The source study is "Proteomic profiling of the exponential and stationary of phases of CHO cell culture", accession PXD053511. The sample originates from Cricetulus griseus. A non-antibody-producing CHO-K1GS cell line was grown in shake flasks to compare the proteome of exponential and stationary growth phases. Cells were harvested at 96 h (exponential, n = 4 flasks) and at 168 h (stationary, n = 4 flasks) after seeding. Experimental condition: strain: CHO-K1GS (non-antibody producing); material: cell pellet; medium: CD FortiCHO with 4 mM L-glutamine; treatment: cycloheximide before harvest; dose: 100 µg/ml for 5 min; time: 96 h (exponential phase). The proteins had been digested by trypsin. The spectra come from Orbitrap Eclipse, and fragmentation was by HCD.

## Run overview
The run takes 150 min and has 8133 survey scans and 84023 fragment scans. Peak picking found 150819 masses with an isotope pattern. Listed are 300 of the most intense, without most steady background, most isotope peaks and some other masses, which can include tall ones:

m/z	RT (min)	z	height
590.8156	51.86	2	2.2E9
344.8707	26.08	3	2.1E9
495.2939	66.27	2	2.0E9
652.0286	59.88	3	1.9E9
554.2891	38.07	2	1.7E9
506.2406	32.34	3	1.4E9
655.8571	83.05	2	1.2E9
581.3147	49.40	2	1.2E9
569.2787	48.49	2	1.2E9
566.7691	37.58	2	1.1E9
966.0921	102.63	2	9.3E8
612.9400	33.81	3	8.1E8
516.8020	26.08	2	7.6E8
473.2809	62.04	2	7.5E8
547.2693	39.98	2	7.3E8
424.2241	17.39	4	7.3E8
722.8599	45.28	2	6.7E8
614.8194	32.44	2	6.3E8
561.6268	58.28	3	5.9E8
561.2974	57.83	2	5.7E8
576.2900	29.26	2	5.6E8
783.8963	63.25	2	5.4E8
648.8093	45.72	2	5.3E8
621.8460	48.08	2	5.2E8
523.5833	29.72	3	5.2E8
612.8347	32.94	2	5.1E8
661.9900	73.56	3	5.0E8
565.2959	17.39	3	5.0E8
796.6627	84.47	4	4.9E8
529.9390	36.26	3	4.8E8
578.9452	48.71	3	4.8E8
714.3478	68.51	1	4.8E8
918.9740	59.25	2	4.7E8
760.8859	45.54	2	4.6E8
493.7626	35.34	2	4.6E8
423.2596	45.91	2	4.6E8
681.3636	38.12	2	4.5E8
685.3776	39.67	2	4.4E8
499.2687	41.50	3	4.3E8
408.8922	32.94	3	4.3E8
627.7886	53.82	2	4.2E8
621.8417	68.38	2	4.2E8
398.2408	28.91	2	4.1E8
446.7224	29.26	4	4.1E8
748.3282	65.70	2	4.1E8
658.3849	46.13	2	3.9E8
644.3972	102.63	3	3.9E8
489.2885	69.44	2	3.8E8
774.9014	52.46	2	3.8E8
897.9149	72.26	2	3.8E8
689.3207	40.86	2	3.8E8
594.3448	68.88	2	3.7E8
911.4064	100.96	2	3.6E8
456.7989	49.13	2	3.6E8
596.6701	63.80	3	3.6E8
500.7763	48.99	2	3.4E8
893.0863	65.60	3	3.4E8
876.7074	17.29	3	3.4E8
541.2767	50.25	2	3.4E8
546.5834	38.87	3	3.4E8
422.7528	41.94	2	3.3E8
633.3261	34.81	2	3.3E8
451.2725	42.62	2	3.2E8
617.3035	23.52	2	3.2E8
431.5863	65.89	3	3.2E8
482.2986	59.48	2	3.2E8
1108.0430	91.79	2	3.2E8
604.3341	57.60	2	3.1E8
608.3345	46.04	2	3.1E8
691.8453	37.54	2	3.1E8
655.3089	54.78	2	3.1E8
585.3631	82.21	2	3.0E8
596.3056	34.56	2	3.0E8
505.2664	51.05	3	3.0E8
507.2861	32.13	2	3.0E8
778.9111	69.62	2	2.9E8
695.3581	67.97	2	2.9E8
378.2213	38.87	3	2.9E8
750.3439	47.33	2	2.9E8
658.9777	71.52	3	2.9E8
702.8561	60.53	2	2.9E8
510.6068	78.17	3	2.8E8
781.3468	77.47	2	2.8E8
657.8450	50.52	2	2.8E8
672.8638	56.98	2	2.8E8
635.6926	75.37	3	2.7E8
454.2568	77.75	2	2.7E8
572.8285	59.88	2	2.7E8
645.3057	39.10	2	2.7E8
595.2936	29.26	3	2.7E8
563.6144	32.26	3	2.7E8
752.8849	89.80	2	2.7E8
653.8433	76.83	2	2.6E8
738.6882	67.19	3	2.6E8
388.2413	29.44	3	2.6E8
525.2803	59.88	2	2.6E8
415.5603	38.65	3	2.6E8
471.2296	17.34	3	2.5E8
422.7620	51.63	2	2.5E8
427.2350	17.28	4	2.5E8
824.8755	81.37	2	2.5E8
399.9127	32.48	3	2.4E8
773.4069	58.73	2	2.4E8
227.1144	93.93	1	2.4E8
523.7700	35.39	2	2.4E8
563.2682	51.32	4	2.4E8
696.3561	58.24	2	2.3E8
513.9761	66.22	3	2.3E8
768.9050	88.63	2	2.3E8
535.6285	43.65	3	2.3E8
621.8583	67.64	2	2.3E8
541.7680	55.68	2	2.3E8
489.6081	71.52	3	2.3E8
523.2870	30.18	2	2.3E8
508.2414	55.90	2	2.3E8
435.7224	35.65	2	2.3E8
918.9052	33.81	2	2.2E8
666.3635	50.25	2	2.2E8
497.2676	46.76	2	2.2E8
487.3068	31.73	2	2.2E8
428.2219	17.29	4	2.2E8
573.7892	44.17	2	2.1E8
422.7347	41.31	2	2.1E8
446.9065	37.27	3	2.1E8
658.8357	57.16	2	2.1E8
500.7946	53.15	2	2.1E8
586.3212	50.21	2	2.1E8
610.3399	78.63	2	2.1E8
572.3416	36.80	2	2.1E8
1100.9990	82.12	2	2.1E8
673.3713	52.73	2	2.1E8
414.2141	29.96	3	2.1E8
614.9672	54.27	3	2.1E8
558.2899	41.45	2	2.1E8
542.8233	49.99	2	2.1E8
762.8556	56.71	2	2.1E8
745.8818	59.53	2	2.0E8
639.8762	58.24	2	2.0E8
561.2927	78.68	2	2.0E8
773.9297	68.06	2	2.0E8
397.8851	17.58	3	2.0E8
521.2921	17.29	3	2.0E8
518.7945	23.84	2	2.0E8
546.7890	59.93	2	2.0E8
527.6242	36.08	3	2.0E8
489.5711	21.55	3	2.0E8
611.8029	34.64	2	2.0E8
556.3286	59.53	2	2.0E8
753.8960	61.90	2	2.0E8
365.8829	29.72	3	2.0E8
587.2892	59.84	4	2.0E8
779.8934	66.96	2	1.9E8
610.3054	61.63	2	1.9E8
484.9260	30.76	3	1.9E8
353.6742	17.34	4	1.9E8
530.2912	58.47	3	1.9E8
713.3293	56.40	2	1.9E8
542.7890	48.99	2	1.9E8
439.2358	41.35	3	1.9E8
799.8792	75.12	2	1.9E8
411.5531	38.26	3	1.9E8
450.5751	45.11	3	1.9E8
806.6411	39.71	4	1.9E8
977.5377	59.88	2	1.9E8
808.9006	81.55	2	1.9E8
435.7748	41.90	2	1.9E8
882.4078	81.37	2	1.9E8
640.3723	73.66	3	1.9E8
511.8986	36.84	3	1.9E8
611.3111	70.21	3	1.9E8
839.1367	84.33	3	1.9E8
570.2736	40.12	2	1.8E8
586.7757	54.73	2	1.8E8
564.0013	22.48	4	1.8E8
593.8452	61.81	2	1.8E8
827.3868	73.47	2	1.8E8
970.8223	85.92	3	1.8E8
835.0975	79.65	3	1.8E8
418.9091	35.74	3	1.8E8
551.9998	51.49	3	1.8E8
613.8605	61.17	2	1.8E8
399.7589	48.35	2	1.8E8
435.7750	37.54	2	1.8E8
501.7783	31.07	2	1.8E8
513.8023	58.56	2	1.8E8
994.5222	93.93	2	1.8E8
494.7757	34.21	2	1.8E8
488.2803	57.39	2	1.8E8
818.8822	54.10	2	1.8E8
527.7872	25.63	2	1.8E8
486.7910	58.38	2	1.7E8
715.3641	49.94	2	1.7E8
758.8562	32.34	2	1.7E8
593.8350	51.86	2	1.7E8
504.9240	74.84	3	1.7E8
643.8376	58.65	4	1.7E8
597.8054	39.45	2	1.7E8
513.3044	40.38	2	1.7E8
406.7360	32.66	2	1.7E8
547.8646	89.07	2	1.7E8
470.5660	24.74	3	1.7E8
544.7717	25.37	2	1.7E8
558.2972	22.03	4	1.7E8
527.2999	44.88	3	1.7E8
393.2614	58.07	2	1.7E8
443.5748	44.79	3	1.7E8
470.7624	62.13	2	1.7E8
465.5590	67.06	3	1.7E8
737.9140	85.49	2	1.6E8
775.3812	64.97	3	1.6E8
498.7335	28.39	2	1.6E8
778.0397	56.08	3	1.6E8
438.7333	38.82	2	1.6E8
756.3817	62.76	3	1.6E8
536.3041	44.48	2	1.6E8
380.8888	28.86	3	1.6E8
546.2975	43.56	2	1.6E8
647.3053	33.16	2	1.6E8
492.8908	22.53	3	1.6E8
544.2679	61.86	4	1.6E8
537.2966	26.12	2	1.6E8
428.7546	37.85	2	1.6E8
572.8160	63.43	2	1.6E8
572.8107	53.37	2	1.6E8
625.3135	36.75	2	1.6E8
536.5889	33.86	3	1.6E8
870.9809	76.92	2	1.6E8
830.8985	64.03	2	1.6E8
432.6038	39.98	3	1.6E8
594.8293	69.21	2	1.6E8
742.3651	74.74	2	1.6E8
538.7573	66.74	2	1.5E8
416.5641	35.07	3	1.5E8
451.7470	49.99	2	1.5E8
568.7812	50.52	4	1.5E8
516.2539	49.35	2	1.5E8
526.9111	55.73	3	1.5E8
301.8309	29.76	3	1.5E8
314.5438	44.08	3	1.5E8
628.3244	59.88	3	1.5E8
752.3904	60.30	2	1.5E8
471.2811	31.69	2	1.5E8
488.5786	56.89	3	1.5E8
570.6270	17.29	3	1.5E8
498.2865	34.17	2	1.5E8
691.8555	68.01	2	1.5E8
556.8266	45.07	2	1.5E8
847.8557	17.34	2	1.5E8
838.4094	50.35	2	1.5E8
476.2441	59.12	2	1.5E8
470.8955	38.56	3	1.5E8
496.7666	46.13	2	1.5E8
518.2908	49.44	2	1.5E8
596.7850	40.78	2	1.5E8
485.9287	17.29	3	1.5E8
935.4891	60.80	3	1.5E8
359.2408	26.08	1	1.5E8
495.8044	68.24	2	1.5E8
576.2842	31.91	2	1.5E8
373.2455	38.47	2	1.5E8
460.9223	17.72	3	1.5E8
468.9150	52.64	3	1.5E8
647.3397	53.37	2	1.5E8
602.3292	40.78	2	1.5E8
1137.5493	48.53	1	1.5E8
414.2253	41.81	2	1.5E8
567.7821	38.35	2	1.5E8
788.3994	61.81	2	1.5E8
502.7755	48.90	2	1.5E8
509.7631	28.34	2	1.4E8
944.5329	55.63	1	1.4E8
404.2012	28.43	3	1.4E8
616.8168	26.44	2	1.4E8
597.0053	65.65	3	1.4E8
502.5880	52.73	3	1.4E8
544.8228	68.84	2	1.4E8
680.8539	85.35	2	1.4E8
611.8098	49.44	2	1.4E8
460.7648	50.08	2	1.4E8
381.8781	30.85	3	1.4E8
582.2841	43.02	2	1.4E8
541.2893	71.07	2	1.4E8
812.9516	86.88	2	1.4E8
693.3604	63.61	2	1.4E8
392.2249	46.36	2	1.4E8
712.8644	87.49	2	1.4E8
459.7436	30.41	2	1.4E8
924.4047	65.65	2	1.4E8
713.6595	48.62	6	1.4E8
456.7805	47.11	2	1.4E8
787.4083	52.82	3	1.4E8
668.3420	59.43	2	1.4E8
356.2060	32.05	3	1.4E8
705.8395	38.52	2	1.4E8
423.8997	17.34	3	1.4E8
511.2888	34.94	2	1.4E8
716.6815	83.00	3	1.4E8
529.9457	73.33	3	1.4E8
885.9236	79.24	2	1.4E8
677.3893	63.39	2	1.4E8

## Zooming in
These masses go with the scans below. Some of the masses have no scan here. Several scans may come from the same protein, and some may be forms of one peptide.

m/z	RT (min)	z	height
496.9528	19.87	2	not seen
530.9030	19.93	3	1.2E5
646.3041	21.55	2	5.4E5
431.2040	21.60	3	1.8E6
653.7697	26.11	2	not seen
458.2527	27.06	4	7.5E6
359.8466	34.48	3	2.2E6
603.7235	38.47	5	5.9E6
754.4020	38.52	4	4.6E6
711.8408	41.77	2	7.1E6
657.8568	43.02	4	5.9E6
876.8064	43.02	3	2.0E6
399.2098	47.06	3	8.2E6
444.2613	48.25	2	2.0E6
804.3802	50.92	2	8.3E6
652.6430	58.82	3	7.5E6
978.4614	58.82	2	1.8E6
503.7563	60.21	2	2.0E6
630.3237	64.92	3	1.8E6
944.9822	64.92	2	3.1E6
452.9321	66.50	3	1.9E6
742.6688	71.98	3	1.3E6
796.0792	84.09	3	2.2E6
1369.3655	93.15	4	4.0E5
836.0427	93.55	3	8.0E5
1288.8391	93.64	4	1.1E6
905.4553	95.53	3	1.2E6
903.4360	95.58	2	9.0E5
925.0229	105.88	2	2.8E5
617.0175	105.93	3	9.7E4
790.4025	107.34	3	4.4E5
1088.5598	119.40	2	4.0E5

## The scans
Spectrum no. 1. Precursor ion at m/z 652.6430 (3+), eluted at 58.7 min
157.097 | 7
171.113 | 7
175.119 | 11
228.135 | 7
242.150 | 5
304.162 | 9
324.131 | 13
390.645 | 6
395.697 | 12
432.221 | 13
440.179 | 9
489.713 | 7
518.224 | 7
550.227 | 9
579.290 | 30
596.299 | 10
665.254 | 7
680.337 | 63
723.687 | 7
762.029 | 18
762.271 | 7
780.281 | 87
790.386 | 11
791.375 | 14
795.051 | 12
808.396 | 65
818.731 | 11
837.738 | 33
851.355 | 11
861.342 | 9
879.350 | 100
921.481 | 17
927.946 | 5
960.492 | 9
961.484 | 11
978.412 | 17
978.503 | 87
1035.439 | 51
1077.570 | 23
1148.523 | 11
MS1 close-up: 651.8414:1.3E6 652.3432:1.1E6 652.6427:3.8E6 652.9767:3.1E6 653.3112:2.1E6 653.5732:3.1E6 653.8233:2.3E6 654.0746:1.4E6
ID: HGEPEDDVVGLQTFQER (prob. 0.99)
Source protein: Nuclear pore complex protein Nup155 (Nup155, A0A8C2N6I4)
Fragment assignments:
175.119  y1
304.162  y2
432.221  y3
579.290  y4
680.337  y5
808.396  y6
921.481  y7
978.503  y8
1077.570  y9
324.131  b3
550.227  b5
665.254  b6
780.281  b7
390.645  b7²⁺
879.350  b8
440.179  b8²⁺
978.412  b9
489.713  b9²⁺
1035.439  b10
518.224  b10²⁺
1148.523  b11
790.386  y6-H2O
791.375  y6-NH3
395.697  y6-H2O²⁺
960.492  y8-H2O
961.484  y8-NH3
762.271  b7-H2O
861.342  b8-H2O
851.355  a8
157.097  internal-VG
171.113  internal-GL
242.150  internal-LQ

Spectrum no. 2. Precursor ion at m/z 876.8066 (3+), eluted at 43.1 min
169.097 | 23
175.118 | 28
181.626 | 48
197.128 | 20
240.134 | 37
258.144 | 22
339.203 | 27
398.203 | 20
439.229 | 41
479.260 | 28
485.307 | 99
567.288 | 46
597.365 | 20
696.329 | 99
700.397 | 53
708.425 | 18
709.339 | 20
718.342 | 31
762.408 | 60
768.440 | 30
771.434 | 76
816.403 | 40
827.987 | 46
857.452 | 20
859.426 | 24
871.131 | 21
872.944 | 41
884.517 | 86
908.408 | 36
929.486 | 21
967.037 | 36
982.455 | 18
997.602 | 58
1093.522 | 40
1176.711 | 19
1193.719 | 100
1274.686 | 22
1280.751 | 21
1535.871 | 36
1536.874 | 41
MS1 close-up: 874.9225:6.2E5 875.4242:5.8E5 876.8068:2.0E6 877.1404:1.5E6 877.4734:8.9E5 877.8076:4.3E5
ID: TTVHQEPDGKPASSPVILASQPIQK (prob. 0.99)
Source protein: Coatomer subunit beta' (Copb2, A0A8C2L9G7)
Fragment assignments:
485.307  y4
700.397  y6
771.434  y7
884.517  y8
997.602  y9
1193.719  y11
597.365  y11²⁺
1280.751  y12
1535.871  y15
768.440  y15²⁺
967.037  y19²⁺
439.229  b4
567.288  b5
696.329  b6
908.408  b8
1093.522  b10
718.342  b14²⁺
816.403  b16²⁺
872.944  b17²⁺
929.486  b18²⁺
258.144  y2-NH3
709.339  b14-H2O²⁺
871.131  precursor-NH3³⁺
169.097  internal-PA
197.128  internal-PV
339.203  internal-QPI
398.203  internal-PDGK
1536.874  y15 iso1

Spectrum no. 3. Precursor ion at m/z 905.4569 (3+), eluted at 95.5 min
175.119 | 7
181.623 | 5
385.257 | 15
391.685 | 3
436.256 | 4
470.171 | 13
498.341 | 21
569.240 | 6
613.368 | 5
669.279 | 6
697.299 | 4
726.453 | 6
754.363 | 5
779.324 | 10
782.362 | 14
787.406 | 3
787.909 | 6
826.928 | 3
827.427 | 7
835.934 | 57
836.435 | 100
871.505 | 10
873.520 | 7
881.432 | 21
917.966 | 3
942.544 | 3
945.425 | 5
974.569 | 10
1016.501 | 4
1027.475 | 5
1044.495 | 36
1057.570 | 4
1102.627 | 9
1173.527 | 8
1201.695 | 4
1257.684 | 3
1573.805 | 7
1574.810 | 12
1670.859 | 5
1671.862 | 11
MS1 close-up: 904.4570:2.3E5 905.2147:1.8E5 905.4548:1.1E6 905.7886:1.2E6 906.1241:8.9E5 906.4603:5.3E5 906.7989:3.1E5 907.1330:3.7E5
ID: VGHC[Carbamidomethyl]TNIVYPPC[Carbamidomethyl]DVQTFLDIPLR (prob. 0.99)
Source protein: GDP-Man:Man(3)GlcNAc(2)-PP-Dol alpha-1,2-mannosyltransferase (Alg11, G3HHJ1)
Fragment assignments:
175.119  y1
385.257  y3
498.341  y4
613.368  y5
726.453  y6
873.520  y7
974.569  y8
1102.627  y9
1201.695  y10
1573.805  y13
787.406  y13²⁺
1670.859  y14
835.934  y14²⁺
669.279  b6
782.362  b7
391.685  b7²⁺
881.432  b8
1044.495  b9
826.928  y14-H2O²⁺
827.427  y14-NH3²⁺
1027.475  b9-NH3
754.363  a7
1016.501  a9
470.171  internal-PPC[Carbamidomethyl]D
569.240  internal-PPC[Carbamidomethyl]DV
697.299  internal-PPC[Carbamidomethyl]DVQ
787.909  y13²⁺ iso1
836.435  y14²⁺ iso1
1574.810  y13 iso1

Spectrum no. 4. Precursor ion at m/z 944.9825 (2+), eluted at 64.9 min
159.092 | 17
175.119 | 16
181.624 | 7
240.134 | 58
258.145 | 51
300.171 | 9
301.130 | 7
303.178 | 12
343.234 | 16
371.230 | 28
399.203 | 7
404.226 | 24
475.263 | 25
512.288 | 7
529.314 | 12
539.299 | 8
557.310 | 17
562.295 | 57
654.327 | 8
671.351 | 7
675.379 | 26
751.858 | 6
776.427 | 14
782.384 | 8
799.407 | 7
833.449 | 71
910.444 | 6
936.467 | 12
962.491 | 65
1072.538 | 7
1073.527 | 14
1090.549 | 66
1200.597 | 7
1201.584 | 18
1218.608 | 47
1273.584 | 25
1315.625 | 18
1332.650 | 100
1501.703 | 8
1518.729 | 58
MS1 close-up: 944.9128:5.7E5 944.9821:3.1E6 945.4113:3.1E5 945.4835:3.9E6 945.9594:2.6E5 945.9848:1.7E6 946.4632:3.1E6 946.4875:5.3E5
ID: GSLLWNQQEGTLSATQR (prob. 0.99)
Source protein: ER membrane protein complex subunit 10 (A0A8C2LY30)
Fragment assignments:
175.119  y1
303.178  y2
404.226  y3
475.263  y4
562.295  y5
675.379  y6
776.427  y7
833.449  y8
962.491  y9
1090.549  y10
1218.608  y11
1332.650  y12
1518.729  y13
258.145  b3
371.230  b4
557.310  b5
671.351  b6
799.407  b7
1072.538  y10-H2O
1073.527  y10-NH3
1200.597  y11-H2O
1201.584  y11-NH3
1315.625  y12-NH3
1501.703  y13-NH3
240.134  b3-H2O
539.299  b5-H2O
654.327  b6-NH3
782.384  b7-NH3
910.444  b8-NH3
343.234  a4
529.314  a5
936.467  precursor-NH3²⁺
300.171  internal-LW
301.130  internal-WN
159.092  W immonium

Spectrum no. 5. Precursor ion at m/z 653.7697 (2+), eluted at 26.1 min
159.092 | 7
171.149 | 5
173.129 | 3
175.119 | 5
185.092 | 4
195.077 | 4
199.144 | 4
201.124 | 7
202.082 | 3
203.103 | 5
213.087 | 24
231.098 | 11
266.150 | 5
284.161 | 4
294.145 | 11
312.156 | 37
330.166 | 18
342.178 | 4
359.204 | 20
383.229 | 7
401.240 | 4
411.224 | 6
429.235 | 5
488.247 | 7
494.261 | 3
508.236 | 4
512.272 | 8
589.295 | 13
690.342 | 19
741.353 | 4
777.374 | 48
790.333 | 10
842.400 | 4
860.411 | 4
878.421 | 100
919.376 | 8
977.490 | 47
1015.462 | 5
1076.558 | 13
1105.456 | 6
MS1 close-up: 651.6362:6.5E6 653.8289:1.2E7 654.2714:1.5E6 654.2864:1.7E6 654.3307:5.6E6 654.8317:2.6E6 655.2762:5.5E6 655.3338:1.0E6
ID: SNWEDQEQDR (prob. 0.90)
Source protein: DnaJ homolog subfamily B member 6 (LOC100758507, A0A8C2MY47)
Fragment assignments:
175.119  y1
790.333  y6
919.376  y7
1105.456  y8
202.082  b2
159.092  W immonium
Another precursor seems to contribute: ETVVTSTTEPSR, charge 2, m/z 653.83; its peaks: b2 231.098, b3 330.166, y3 359.204, b4 429.235, y4 488.247, y5 589.295, y6 690.342, y7 777.374, y8 878.421, y9 977.490, y10 1076.558

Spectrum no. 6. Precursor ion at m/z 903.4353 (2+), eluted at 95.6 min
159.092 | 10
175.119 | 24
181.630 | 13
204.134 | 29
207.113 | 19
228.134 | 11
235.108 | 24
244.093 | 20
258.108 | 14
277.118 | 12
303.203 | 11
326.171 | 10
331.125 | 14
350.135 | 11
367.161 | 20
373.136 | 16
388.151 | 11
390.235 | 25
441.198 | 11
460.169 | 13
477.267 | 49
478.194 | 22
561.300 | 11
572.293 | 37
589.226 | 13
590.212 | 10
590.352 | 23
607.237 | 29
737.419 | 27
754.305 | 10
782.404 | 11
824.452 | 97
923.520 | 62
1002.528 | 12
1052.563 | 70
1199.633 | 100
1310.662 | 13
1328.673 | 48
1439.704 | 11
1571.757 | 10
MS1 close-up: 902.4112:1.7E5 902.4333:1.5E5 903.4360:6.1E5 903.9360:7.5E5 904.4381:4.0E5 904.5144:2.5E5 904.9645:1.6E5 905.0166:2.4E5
ID: FSDQEFEVSFLSSVGK (prob. 0.99)
Source protein: GDP-Man:Man(3)GlcNAc(2)-PP-Dol alpha-1,2-mannosyltransferase (Alg11, G3HHJ1)
Fragment assignments:
204.134  y2
303.203  y3
390.235  y4
477.267  y5
590.352  y6
737.419  y7
824.452  y8
923.520  y9
1052.563  y10
1199.633  y11
1328.673  y12
1571.757  y14
235.108  b2
350.135  b3
478.194  b4
607.237  b5
754.305  b6
1310.662  y12-H2O
1439.704  y13-NH3
589.226  b5-H2O
590.212  b5-NH3
207.113  a2
244.093  internal-DQ
258.108  internal-QE
277.118  internal-EF
331.125  internal-SDQ
373.136  internal-DQE
460.169  internal-SDQE

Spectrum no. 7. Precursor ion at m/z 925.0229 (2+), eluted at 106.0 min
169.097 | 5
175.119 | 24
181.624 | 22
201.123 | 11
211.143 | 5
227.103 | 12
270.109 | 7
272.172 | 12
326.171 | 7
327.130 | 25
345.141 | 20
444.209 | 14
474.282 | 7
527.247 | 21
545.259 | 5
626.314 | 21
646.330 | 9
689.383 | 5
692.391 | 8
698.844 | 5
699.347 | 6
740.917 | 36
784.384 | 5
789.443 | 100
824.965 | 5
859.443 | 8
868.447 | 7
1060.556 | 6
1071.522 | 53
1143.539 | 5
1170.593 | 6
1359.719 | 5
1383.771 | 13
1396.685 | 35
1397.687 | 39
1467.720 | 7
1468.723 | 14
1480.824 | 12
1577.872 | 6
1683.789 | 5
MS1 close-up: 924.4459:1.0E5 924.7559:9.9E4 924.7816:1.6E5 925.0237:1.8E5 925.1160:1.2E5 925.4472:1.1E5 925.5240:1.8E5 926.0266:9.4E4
ID: SLAPPPLIEVLQVTDEK (prob. 0.90)
Source protein: Protein kintoun (Dnaaf2, A0A8C2M3E8)
Fragment assignments:
1060.556  y9
1383.771  y12
692.391  y12²⁺
1480.824  y13
740.917  y13²⁺
1577.872  y14
789.443  y14²⁺
824.965  y15²⁺
201.123  b2
444.209  internal-QVTD

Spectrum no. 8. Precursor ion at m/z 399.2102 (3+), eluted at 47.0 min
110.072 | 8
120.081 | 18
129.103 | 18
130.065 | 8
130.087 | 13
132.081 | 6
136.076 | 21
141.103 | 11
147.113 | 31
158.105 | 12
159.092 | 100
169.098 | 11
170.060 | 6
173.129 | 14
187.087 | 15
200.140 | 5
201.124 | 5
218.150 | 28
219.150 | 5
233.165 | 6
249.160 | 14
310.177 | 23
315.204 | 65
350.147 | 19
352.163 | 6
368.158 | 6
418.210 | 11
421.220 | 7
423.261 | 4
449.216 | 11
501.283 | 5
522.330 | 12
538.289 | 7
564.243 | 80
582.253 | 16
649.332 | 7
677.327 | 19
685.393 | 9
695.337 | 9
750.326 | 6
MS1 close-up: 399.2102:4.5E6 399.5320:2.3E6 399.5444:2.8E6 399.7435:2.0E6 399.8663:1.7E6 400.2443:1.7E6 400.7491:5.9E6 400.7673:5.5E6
ID: ETHVDLWPAK (prob. 0.99)
Source protein: Coatomer subunit beta' (Copb2, A0A8C2L9G7)
Fragment assignments:
147.113  y1
218.150  y2
315.204  y3
158.105  y3²⁺
501.283  y4
368.158  b3
582.253  b5
695.337  b6
129.103  y1-H2O
130.087  y1-NH3
200.140  y2-H2O
201.124  y2-NH3
350.147  b3-H2O
449.216  b4-H2O
564.243  b5-H2O
677.327  b6-H2O
141.103  internal-PA-CO
169.098  internal-PA
352.163  internal-HVD
110.072  H immonium
159.092  W immonium

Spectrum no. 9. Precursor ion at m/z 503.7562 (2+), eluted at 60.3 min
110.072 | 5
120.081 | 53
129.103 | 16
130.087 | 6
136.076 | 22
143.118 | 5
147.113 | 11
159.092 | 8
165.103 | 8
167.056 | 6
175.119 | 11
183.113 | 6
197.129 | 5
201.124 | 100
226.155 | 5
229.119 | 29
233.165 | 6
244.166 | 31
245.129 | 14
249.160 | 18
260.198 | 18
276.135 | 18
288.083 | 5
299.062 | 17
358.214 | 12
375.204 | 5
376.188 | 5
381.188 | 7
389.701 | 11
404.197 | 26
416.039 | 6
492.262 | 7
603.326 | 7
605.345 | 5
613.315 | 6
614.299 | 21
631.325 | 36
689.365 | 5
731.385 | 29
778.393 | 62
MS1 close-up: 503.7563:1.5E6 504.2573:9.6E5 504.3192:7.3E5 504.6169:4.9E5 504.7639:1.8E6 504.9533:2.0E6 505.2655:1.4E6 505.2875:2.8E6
ID: DLFQVC[Carbamidomethyl]PK (prob. 0.99)
Source protein: GPI-anchor transamidase (Pigk, A0A8C2LJB6)
Fragment assignments:
147.113  y1
244.166  y2
404.197  y3
631.325  y5
778.393  y6
389.701  y6²⁺
229.119  b2
376.188  b3
129.103  y1-H2O
130.087  y1-NH3
226.155  y2-H2O
614.299  y5-NH3
381.188  y6-NH3²⁺
201.124  a2
276.135  internal-FQ
375.204  internal-FQV
120.081  F immonium

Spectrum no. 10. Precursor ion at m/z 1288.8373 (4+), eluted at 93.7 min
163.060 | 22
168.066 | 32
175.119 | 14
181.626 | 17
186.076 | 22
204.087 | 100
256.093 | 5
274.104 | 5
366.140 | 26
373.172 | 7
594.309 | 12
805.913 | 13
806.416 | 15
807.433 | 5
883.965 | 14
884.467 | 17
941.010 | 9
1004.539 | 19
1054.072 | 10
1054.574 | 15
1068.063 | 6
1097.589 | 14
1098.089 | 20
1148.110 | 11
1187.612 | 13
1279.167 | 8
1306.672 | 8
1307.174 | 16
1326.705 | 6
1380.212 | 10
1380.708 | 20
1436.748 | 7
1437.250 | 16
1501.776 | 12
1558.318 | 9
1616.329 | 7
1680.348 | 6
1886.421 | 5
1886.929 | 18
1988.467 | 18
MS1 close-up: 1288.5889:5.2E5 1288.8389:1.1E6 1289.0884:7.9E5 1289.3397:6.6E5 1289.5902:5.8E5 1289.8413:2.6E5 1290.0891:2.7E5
ID: no reliable match

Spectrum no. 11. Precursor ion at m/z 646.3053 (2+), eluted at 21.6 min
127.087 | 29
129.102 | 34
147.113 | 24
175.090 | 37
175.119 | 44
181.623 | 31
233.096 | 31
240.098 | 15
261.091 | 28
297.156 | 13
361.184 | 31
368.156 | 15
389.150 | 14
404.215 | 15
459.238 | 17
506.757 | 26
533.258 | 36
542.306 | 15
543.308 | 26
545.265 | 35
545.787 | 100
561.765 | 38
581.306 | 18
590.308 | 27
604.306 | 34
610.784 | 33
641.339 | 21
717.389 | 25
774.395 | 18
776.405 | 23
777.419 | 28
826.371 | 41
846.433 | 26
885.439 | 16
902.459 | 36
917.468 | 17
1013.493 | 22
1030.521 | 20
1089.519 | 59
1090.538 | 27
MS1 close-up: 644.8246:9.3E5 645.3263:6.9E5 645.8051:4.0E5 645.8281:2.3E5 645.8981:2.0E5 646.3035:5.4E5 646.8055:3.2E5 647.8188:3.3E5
ID: AMGDAEIKDGER (prob. 0.99)
Source protein: Coatomer subunit beta' (Copb2, A0A8C2L9G7)
Fragment assignments:
175.119  y1
361.184  y3
604.306  y5
717.389  y6
846.433  y7
917.468  y8
459.238  y8²⁺
1089.519  y10
545.265  y10²⁺
610.784  y11²⁺
175.090  a2
Another precursor seems to contribute: MEQQQLEEQK, charge 2, m/z 645.81; its peaks: y1 147.113, b2 261.091, b3 389.150, y3 404.215, y4 533.258, y7 902.459, y8 1030.521

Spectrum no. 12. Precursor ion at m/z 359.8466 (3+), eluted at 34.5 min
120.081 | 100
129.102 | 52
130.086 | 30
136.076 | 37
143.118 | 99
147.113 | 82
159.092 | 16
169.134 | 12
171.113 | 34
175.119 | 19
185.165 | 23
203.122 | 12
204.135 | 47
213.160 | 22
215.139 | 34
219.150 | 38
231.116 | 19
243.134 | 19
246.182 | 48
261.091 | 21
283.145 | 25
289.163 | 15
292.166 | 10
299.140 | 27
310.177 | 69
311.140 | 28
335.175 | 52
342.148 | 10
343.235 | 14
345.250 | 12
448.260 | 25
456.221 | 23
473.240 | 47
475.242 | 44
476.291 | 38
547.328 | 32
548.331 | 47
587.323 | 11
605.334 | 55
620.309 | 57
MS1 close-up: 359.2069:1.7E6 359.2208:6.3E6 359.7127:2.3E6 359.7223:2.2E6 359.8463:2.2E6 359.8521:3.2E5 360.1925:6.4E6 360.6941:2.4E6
ID: SRDPFWNR (prob. 0.99)
Source protein: Nuclear pore complex protein Nup155 (Nup155, A0A8C2N6I4)
Fragment assignments:
175.119  y1
289.163  y2
475.242  y3
456.221  b4
120.081  F immonium
159.092  W immonium

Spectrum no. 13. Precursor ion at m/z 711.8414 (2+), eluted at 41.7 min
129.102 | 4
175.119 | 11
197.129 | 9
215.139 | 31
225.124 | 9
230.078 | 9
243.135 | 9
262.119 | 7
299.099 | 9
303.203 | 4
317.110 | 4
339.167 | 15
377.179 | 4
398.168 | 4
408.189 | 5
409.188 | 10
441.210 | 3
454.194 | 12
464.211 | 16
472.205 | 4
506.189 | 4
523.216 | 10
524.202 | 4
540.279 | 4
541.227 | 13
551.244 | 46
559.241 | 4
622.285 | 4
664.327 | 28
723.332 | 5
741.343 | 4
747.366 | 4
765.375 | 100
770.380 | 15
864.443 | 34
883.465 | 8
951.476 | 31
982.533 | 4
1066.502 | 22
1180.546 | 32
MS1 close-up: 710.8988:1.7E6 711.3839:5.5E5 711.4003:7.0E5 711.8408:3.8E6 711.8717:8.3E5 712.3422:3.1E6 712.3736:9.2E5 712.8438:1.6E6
ID: ELNDSVTLSSSDR (prob. 0.99)
Source protein: Nuclear pore complex protein Nup155 (Nup155, A0A8C2N6I4)
Fragment assignments:
175.119  y1
377.179  y3
464.211  y4
551.244  y5
664.327  y6
765.375  y7
864.443  y8
951.476  y9
1066.502  y10
1180.546  y11
243.135  b2
472.205  b4
559.241  b5
747.366  y7-H2O
225.124  b2-H2O
339.167  b3-H2O
454.194  b4-H2O
541.227  b5-H2O
741.343  b7-H2O
215.139  a2
230.078  internal-ND
299.099  internal-NDS-H2O
317.110  internal-NDS
Another precursor seems to contribute: SPQQVLPTPDGQR, charge 2, m/z 711.87; its peaks: b4 441.210, b5 540.279, y7 770.380, y8 883.465, y9 982.533

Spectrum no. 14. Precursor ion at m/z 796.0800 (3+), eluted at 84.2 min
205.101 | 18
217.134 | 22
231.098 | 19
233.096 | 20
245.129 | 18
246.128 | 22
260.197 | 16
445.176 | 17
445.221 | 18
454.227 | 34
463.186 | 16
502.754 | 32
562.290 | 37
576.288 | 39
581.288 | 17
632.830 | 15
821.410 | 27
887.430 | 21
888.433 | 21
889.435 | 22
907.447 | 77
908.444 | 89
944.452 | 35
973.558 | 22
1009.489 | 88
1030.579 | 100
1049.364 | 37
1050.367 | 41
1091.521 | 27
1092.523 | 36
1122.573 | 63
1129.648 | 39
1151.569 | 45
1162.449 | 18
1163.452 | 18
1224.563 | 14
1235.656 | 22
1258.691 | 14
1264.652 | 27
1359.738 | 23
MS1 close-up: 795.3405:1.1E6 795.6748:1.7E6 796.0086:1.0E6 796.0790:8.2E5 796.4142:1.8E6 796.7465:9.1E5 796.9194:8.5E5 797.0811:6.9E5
ID: C[Carbamidomethyl]IAVHPTQPFILTSSDDMLIK (prob. 0.90)
Source protein: Coatomer subunit beta' (Copb2, A0A8C2L9G7)
Fragment assignments:
260.197  y2
821.410  y7
908.444  y8
1009.489  y9
1122.573  y10
1235.656  y11
581.288  b5
907.447  b8
454.227  b8²⁺
502.754  b9²⁺
1151.569  b10
576.288  b10²⁺
1264.652  b11
632.830  b11²⁺
889.435  b8-H2O
445.221  b8-H2O²⁺
1359.738  b12-H2O
246.128  a2
217.134  internal-PF-CO
245.129  internal-PF
Another precursor seems to contribute: TMTEVGGSVEDLILK, charge 2, m/z 796.42; its peaks: b2 233.096, b4 463.186, y9 973.558, y10 1030.579, y11 1129.648, y12 1258.691

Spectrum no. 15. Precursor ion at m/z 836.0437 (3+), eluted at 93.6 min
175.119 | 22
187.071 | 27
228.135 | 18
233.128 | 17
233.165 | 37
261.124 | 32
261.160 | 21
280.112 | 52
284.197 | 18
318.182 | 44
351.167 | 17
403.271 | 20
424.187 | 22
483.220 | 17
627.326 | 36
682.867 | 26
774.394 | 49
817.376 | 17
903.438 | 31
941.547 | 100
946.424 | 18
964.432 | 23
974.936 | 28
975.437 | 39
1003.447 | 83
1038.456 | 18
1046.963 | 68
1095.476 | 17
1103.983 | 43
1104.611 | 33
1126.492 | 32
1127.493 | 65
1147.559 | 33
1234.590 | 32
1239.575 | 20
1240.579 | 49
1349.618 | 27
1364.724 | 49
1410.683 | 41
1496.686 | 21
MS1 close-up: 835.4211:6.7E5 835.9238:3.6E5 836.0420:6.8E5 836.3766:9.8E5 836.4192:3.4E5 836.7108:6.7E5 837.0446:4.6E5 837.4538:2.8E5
ID: EGLNSGGGGGSHFDSPFEFGFTFR (prob. 0.99)
Source protein: DnaJ homolog subfamily B member 6 (LOC100758507, A0A8C2MY47)
Fragment assignments:
175.119  y1
627.326  y5
774.394  y6
903.438  y7
1147.559  y9
1234.590  y10
1349.618  y11
1496.686  y12
817.376  y13²⁺
946.424  y17²⁺
974.936  y18²⁺
1003.447  y19²⁺
1046.963  y20²⁺
1103.983  y21²⁺
187.071  b2
1038.456  y20-NH3²⁺
1095.476  y21-NH3²⁺
483.220  b5-H2O
228.135  internal-LN
424.187  internal-FEF
975.437  y18²⁺ iso1

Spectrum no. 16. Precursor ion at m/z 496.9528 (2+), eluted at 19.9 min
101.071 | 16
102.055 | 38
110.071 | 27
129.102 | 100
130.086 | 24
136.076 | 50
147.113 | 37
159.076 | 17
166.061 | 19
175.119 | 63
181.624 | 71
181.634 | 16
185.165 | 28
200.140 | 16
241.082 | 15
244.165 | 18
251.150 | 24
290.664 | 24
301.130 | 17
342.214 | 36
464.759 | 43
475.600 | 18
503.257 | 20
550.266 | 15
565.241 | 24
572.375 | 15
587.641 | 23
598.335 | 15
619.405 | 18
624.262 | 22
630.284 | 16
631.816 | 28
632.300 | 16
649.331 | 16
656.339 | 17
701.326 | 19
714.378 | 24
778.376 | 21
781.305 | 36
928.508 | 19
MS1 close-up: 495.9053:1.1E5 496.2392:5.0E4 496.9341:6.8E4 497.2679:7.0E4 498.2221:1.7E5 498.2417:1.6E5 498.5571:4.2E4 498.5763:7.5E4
ID: unknown

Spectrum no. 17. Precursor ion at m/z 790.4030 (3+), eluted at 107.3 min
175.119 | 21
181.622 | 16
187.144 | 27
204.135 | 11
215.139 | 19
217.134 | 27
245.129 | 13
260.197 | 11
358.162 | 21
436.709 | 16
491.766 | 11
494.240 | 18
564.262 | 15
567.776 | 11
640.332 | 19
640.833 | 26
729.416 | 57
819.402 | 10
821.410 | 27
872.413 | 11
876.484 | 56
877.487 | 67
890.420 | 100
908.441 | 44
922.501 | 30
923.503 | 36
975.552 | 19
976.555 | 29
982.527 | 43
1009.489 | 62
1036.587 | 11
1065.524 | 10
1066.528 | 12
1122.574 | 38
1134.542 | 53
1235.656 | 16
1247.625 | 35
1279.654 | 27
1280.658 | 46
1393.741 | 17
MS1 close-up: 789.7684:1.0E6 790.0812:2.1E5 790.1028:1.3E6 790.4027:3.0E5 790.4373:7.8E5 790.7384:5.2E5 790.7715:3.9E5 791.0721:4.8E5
Against scan 14, this peptide measures about 17.03 Da lighter. The peaks in common include scan 14's y2, y7, y8, y9, y10 and y11. Shifted by that mass, divided by the ion's charge: that scan's b5 to 564.262, b8 to 890.420, b9²⁺ to 494.240, b10 to 1134.542, b10²⁺ to 567.776.
ID: C[Pyro-carbamidomethyl]IAVHPTQPFILTSSDDMLIK (prob. 0.70)
Source protein: Coatomer subunit beta' (Copb2, A0A8C2L9G7), if the peptide is right
Fragment assignments:
260.197  y2
187.144  y3²⁺
821.410  y7
908.441  y8
1009.489  y9
1122.574  y10
1235.656  y11
564.262  b5
890.420  b8
494.240  b9²⁺
1134.542  b10
567.776  b10²⁺
1247.625  b11
872.413  b8-H2O
436.709  b8-H2O²⁺
215.139  internal-LT
217.134  internal-PF-CO
245.129  internal-PF

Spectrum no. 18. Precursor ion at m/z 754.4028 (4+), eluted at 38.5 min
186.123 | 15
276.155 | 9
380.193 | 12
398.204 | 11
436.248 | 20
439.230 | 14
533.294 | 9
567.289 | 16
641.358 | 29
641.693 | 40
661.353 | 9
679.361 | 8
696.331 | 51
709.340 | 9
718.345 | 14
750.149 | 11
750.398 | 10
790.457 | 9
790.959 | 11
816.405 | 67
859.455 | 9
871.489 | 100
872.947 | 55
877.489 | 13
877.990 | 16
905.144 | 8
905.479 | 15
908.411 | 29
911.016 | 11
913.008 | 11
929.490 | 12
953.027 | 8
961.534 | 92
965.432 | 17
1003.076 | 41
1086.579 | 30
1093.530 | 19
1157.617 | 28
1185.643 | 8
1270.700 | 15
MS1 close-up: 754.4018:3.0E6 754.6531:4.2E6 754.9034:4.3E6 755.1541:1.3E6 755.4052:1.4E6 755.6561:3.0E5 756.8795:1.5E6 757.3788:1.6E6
Compared with scan 2, the neutral mass is about 386.18 Da heavier. Recurring here: scan 2's b5, b6, b8, b10, b14²⁺, b16²⁺, b17²⁺ and b18²⁺. Shifted by that mass, divided by the ion's charge: scan 2's y4 to 871.489 (y7 here), y6 to 1086.579 (y9 here), y7 to 1157.617 (y10 here), y8 to 1270.700 (y11 here), y11²⁺ to 790.457 (y14²⁺ here).
ID: TTVHQEPDGKPASSPVILASQPIQKEEK (prob. 0.99)
Source protein: Coatomer subunit beta' (Copb2, A0A8C2L9G7)
Fragment assignments:
276.155  y2
533.294  y4
661.353  y5
871.489  y7
436.248  y7²⁺
1086.579  y9
1157.617  y10
1270.700  y11
790.457  y14²⁺
877.489  y16²⁺
913.008  y17²⁺
961.534  y18²⁺
641.358  y18³⁺
859.455  y24³⁺
905.144  y25³⁺
439.230  b4
567.289  b5
696.331  b6
908.411  b8
965.432  b9
1093.530  b10
718.345  b14²⁺
816.405  b16²⁺
872.947  b17²⁺
929.490  b18²⁺
953.027  y18-NH3²⁺
709.340  b14-H2O²⁺
750.149  precursor-NH3⁴⁺
186.123  internal-GK
398.204  internal-PDGK
641.693  y18³⁺ iso1
750.398  precursor-NH3⁴⁺ iso1
790.959  y14²⁺ iso1
877.990  y16²⁺ iso1
905.479  y25³⁺ iso1

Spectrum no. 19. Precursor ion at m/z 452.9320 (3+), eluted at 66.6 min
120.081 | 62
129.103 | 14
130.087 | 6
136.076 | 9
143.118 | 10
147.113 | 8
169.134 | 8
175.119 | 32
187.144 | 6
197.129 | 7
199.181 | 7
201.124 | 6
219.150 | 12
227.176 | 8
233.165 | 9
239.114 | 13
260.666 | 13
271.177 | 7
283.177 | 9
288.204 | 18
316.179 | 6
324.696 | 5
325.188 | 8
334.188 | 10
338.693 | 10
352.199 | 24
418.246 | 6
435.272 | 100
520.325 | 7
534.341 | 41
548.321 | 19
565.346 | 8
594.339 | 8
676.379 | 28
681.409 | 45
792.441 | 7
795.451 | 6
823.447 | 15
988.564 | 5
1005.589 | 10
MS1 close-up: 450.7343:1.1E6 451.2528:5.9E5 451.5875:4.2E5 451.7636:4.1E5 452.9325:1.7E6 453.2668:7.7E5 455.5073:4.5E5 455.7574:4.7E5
ID: LTHPVQFVFLR (prob. 0.99)
Source protein: GDP-Man:Man(3)GlcNAc(2)-PP-Dol alpha-1,2-mannosyltransferase (Alg11, G3HHJ1)
Fragment assignments:
175.119  y1
288.204  y2
435.272  y3
534.341  y4
681.409  y5
1005.589  y8
352.199  b3
548.321  b5
676.379  b6
338.693  b6²⁺
823.447  b7
271.177  y2-NH3
418.246  y3-NH3
792.441  y6-NH3
988.564  y8-NH3
197.129  b2-H2O
334.188  b3-H2O
187.144  a2
520.325  a5
795.451  a7
239.114  internal-TH
325.188  internal-PVQ
120.081  F immonium

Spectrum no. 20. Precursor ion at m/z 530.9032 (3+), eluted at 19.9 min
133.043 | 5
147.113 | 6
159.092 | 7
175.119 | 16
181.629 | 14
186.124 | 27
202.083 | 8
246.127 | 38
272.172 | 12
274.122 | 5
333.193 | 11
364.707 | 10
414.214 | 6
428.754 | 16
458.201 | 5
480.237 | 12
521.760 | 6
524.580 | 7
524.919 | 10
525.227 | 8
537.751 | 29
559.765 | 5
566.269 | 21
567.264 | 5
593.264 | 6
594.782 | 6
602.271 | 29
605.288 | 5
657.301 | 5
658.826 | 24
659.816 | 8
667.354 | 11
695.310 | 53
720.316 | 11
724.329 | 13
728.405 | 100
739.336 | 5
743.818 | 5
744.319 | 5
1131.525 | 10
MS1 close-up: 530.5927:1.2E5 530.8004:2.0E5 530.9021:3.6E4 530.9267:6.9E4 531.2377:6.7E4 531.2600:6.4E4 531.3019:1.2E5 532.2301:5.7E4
ID: SNWEDQEQDRQR (prob. 0.90)
Source protein: DnaJ homolog subfamily B member 6 (LOC100758507, A0A8C2MY47)
Fragment assignments:
175.119  y1
480.237  y7²⁺
537.751  y8²⁺
602.271  y9²⁺
695.310  y10²⁺
202.083  b2
593.264  y9-H2O²⁺
743.818  y11-NH3²⁺
525.227  precursor-NH3³⁺
159.092  W immonium
744.319  y11-NH3²⁺ iso1

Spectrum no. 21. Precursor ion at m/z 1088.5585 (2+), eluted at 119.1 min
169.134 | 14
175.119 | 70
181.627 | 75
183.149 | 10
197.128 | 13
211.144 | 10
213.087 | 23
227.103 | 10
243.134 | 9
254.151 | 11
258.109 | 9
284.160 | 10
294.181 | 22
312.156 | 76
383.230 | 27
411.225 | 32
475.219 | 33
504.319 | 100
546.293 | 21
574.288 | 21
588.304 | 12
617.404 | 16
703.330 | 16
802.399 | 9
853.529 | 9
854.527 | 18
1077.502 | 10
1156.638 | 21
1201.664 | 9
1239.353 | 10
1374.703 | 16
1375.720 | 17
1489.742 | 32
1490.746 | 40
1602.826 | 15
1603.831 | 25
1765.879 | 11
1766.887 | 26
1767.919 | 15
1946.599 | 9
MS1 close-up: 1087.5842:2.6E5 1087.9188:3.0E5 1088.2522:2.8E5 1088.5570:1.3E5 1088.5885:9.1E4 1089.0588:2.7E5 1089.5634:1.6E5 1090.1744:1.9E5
ID: VPDVYIDSMGYAFTLPLFK (prob. 0.99)
Source protein: GDP-Man:Man(3)GlcNAc(2)-PP-Dol alpha-1,2-mannosyltransferase (Alg11, G3HHJ1)
Fragment assignments:
294.181  y2
504.319  y4
617.404  y5
1156.638  y10
1374.703  y12
1489.742  y13
1602.826  y14
1765.879  y15
197.128  b2
312.156  b3
411.225  b4
574.288  b5
802.399  b7
1077.502  b10
169.134  a2
284.160  a3
383.230  a4
546.293  a5
183.149  internal-LP-CO
211.144  internal-LP
213.087  internal-PD
475.219  internal-PDVY
588.304  internal-PDVYI
703.330  internal-PDVYID
1490.746  y13 iso1
1603.831  y14 iso1

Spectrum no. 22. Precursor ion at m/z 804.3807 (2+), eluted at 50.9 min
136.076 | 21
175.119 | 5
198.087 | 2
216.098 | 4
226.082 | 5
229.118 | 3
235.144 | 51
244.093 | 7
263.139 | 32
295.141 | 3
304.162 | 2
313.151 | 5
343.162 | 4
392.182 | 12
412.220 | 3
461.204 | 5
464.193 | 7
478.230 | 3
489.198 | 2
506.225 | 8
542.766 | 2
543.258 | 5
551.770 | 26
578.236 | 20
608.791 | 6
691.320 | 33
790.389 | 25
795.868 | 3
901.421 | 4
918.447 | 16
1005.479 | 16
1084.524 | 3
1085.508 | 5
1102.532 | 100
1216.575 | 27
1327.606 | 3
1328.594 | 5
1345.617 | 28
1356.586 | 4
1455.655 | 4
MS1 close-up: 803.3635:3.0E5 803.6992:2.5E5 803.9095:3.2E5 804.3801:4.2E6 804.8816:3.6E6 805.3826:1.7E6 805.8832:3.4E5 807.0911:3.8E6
ID: YVENPSQVLNC[Carbamidomethyl]ER (prob. 0.99)
Source protein: Nuclear pore complex protein Nup155 (Nup155, A0A8C2N6I4)
Fragment assignments:
175.119  y1
304.162  y2
464.193  y3
578.236  y4
691.320  y5
790.389  y6
918.447  y7
1005.479  y8
1102.532  y9
551.770  y9²⁺
1216.575  y10
608.791  y10²⁺
1345.617  y11
263.139  b2
392.182  b3
506.225  b4
901.421  y7-NH3
1084.524  y9-H2O
1085.508  y9-NH3
542.766  y9-H2O²⁺
543.258  y9-NH3²⁺
1327.606  y11-H2O
1328.594  y11-NH3
489.198  b4-NH3
235.144  a2
478.230  a4
795.868  precursor-NH3²⁺
198.087  internal-SQ-H2O
216.098  internal-SQ
226.082  internal-EN-H2O
229.118  internal-VE
244.093  internal-EN
295.141  internal-PSQ-H2O
313.151  internal-PSQ
343.162  internal-VEN
412.220  internal-PSQV
136.076  Y immonium

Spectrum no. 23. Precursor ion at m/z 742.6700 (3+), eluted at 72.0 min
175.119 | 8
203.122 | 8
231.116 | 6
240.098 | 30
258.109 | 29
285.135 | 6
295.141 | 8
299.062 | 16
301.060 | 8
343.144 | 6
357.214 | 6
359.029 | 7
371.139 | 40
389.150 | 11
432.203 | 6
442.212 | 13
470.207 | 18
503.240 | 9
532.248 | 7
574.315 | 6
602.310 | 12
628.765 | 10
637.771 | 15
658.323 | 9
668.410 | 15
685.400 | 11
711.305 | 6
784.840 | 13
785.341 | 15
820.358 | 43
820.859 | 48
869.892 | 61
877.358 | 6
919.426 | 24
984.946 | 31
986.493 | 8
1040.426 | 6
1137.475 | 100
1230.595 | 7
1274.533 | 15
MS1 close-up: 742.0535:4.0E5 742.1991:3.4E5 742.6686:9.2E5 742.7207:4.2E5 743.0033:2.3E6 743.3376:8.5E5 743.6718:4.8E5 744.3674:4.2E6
ID: EQMVVAFFHPYC[Carbamidomethyl]NAGGGGER (prob. 0.99)
Source protein: GDP-Man:Man(3)GlcNAc(2)-PP-Dol alpha-1,2-mannosyltransferase (Alg11, G3HHJ1)
Fragment assignments:
175.119  y1
532.248  y6
877.358  y9
1040.426  y10
1137.475  y11
1274.533  y12
637.771  y12²⁺
711.305  y13²⁺
784.840  y14²⁺
820.358  y15²⁺
869.892  y16²⁺
919.426  y17²⁺
984.946  y18²⁺
258.109  b2
389.150  b3
658.323  b6
628.765  y12-H2O²⁺
240.098  b2-H2O
371.139  b3-H2O
470.207  b4-H2O
203.122  internal-MV-CO
231.116  internal-MV
285.135  internal-FH
432.203  internal-FFH
503.240  internal-AFFH
785.341  y14²⁺ iso1
820.859  y15²⁺ iso1

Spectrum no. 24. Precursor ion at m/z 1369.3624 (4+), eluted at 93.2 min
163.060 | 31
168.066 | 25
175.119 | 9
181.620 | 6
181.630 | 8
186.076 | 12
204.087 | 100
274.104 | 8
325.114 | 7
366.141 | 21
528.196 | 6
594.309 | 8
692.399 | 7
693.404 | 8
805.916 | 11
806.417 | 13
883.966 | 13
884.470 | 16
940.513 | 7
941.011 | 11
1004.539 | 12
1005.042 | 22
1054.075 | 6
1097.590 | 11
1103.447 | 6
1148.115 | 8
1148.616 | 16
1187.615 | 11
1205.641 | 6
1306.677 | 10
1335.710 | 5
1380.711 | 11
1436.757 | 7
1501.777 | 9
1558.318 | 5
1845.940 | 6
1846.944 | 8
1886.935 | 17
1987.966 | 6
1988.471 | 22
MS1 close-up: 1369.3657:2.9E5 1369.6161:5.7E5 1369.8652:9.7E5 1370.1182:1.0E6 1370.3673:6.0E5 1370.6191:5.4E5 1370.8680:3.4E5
ID: not identified

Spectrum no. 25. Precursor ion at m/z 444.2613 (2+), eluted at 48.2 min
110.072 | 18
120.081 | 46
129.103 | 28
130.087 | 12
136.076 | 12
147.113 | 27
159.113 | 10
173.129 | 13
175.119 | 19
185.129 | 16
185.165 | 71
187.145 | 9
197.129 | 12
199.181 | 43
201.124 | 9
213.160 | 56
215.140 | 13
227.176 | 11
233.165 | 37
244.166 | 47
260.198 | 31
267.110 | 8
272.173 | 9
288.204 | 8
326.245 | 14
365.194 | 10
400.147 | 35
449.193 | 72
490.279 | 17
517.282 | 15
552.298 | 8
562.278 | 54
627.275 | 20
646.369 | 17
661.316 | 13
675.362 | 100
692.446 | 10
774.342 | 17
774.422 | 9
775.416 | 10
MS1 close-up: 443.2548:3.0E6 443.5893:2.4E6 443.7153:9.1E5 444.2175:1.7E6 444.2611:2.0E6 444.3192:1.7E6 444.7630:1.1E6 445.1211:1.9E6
ID: LVLIGGC[Carbamidomethyl]R (prob. 0.99)
Source protein: GDP-Man:Man(3)GlcNAc(2)-PP-Dol alpha-1,2-mannosyltransferase (Alg11, G3HHJ1)
Fragment assignments:
175.119  y1
449.193  y4
562.278  y5
675.362  y6
213.160  b2
326.245  b3
185.165  a2
199.181  internal-LI-CO
227.176  internal-LI

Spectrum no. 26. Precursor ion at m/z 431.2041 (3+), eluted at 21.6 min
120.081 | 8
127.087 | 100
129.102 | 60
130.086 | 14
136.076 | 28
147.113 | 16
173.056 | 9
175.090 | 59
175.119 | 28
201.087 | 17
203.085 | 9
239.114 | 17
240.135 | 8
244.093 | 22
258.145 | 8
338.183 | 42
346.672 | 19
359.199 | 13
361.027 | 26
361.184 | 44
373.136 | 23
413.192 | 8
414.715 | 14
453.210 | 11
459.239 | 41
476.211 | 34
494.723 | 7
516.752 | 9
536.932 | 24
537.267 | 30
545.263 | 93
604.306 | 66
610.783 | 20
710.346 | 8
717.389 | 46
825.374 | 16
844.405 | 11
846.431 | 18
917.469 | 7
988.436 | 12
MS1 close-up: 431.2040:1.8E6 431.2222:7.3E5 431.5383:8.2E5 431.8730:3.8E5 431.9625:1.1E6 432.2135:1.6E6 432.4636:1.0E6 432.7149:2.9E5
Same neutral mass as scan 11, in a different charge state and at about the same time. Shared peaks include scan 11's y3, y5, y6, y7, y8, y8²⁺, y10²⁺ and y11²⁺.
ID: AMGDAEIKDGER (prob. 0.99)
Source protein: Coatomer subunit beta' (Copb2, A0A8C2L9G7)
Fragment assignments:
175.119  y1
361.184  y3
476.211  y4
604.306  y5
717.389  y6
359.199  y6²⁺
846.431  y7
917.469  y8
459.239  y8²⁺
516.752  y9²⁺
545.263  y10²⁺
610.783  y11²⁺
203.085  b2
988.436  b10
494.723  b10²⁺
414.715  y7-H2O²⁺
175.090  a2
173.056  internal-GD
201.087  internal-AE
244.093  internal-GDA
373.136  internal-GDAE

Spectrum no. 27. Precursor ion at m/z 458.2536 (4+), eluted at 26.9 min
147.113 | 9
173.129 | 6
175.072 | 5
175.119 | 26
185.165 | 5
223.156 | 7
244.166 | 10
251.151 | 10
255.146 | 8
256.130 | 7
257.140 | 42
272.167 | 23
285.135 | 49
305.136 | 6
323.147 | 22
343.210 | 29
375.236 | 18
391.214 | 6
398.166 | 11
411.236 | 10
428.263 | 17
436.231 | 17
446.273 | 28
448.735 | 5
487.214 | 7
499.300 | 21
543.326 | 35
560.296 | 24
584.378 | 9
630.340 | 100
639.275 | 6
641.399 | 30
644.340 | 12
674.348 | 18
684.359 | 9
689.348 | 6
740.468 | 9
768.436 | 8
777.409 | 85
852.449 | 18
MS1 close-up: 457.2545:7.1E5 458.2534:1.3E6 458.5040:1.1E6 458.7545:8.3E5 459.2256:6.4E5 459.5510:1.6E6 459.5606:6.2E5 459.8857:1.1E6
ID: GQHIPALAHHGPAPATVR (prob. 0.90)
Source protein: DnaJ homolog subfamily B member 6 (LOC100758507, A0A8C2MY47)
Fragment assignments:
175.119  y1
375.236  y3
446.273  y4
543.326  y5
272.167  y5²⁺
768.436  y8
323.147  b3
436.231  b4
560.296  b11²⁺
644.340  b13²⁺
428.263  y4-H2O
305.136  b3-H2O
684.359  b14-NH3²⁺
Another precursor seems to contribute: HFMAPGVR, charge 2, m/z 457.74; its peaks: b2 285.135, b4 487.214, y5 499.300, y6 630.340, y7 777.409

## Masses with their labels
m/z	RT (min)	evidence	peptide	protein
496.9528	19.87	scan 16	unknown	-
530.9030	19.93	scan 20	SNWEDQEQDRQR	DnaJ homolog subfamily B member 6 (A0A8C2MY47)
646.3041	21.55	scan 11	AMGDAEIKDGER	Copb2
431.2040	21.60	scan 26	AMGDAEIKDGER	Copb2
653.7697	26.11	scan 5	SNWEDQEQDR	DnaJ homolog subfamily B member 6 (A0A8C2MY47)
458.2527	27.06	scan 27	GQHIPALAHHGPAPATVR	DnaJ homolog subfamily B member 6 (A0A8C2MY47)
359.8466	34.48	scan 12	SRDPFWNR	Nup155
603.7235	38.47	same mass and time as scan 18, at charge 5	TTVHQEPDGKPASSPVILASQPIQKEEK	Copb2
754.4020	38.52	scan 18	TTVHQEPDGKPASSPVILASQPIQKEEK	Copb2
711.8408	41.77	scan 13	ELNDSVTLSSSDR	Nup155
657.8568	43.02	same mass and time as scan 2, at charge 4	TTVHQEPDGKPASSPVILASQPIQK	Copb2
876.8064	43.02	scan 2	TTVHQEPDGKPASSPVILASQPIQK	Copb2
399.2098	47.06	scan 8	ETHVDLWPAK	Copb2
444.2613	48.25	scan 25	LVLIGGC[Carbamidomethyl]R	Alg11
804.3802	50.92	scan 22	YVENPSQVLNC[Carbamidomethyl]ER	Nup155
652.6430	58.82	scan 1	HGEPEDDVVGLQTFQER	Nup155
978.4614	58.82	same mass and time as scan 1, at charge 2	HGEPEDDVVGLQTFQER	Nup155
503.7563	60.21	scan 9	DLFQVC[Carbamidomethyl]PK	Pigk
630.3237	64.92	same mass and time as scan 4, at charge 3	GSLLWNQQEGTLSATQR	ER membrane protein complex subunit 10 (A0A8C2LY30)
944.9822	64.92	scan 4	GSLLWNQQEGTLSATQR	ER membrane protein complex subunit 10 (A0A8C2LY30)
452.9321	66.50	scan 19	LTHPVQFVFLR	Alg11
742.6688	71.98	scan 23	EQMVVAFFHPYC[Carbamidomethyl]NAGGGGER	Alg11
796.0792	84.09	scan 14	C[Carbamidomethyl]IAVHPTQPFILTSSDDMLIK	Copb2
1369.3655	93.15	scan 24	unknown	-
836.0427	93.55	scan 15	EGLNSGGGGGSHFDSPFEFGFTFR	DnaJ homolog subfamily B member 6 (A0A8C2MY47)
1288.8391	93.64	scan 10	unknown	-
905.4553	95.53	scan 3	VGHC[Carbamidomethyl]TNIVYPPC[Carbamidomethyl]DVQTFLDIPLR	Alg11
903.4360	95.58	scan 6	FSDQEFEVSFLSSVGK	Alg11
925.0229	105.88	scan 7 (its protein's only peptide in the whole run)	SLAPPPLIEVLQVTDEK	Dnaaf2 (rests on one peptide)
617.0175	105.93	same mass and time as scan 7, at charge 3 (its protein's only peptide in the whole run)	SLAPPPLIEVLQVTDEK	Dnaaf2 (rests on one peptide)
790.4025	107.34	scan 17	C[Pyro-carbamidomethyl]IAVHPTQPFILTSSDDMLIK (uncertain)	Copb2, if the peptide is right
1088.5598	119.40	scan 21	VPDVYIDSMGYAFTLPLFK	Alg11

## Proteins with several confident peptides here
- Scans 1, 12, 13 and 22: 4 peptides of Nuclear pore complex protein Nup155 (Nup155, A0A8C2N6I4). These scans cover residues 953-969, 1229-1241, 1310-1317 and 1335-1347 of its 1392 residues.
- Scans 2, 8, 11, 14, 18 and 26: 5 peptides of Coatomer subunit beta' (Copb2, A0A8C2L9G7). These scans cover residues 104-124, 329-340, 813-822 and 847-874 of its 905 residues. Scan 17 may belong here too.
- Scans 3, 6, 19, 21, 23 and 25: 6 peptides of GDP-Man:Man(3)GlcNAc(2)-PP-Dol alpha-1,2-mannosyltransferase (Alg11, G3HHJ1). These scans cover residues 61-80, 124-134, 168-186, 271-293, 339-346 and 474-489 of its 492 residues.
- Scans 5, 15, 20 and 27: 4 peptides of DnaJ homolog subfamily B member 6 (LOC100758507, A0A8C2MY47). These scans cover residues 71-94, 246-263 and 307-318 of its 357 residues.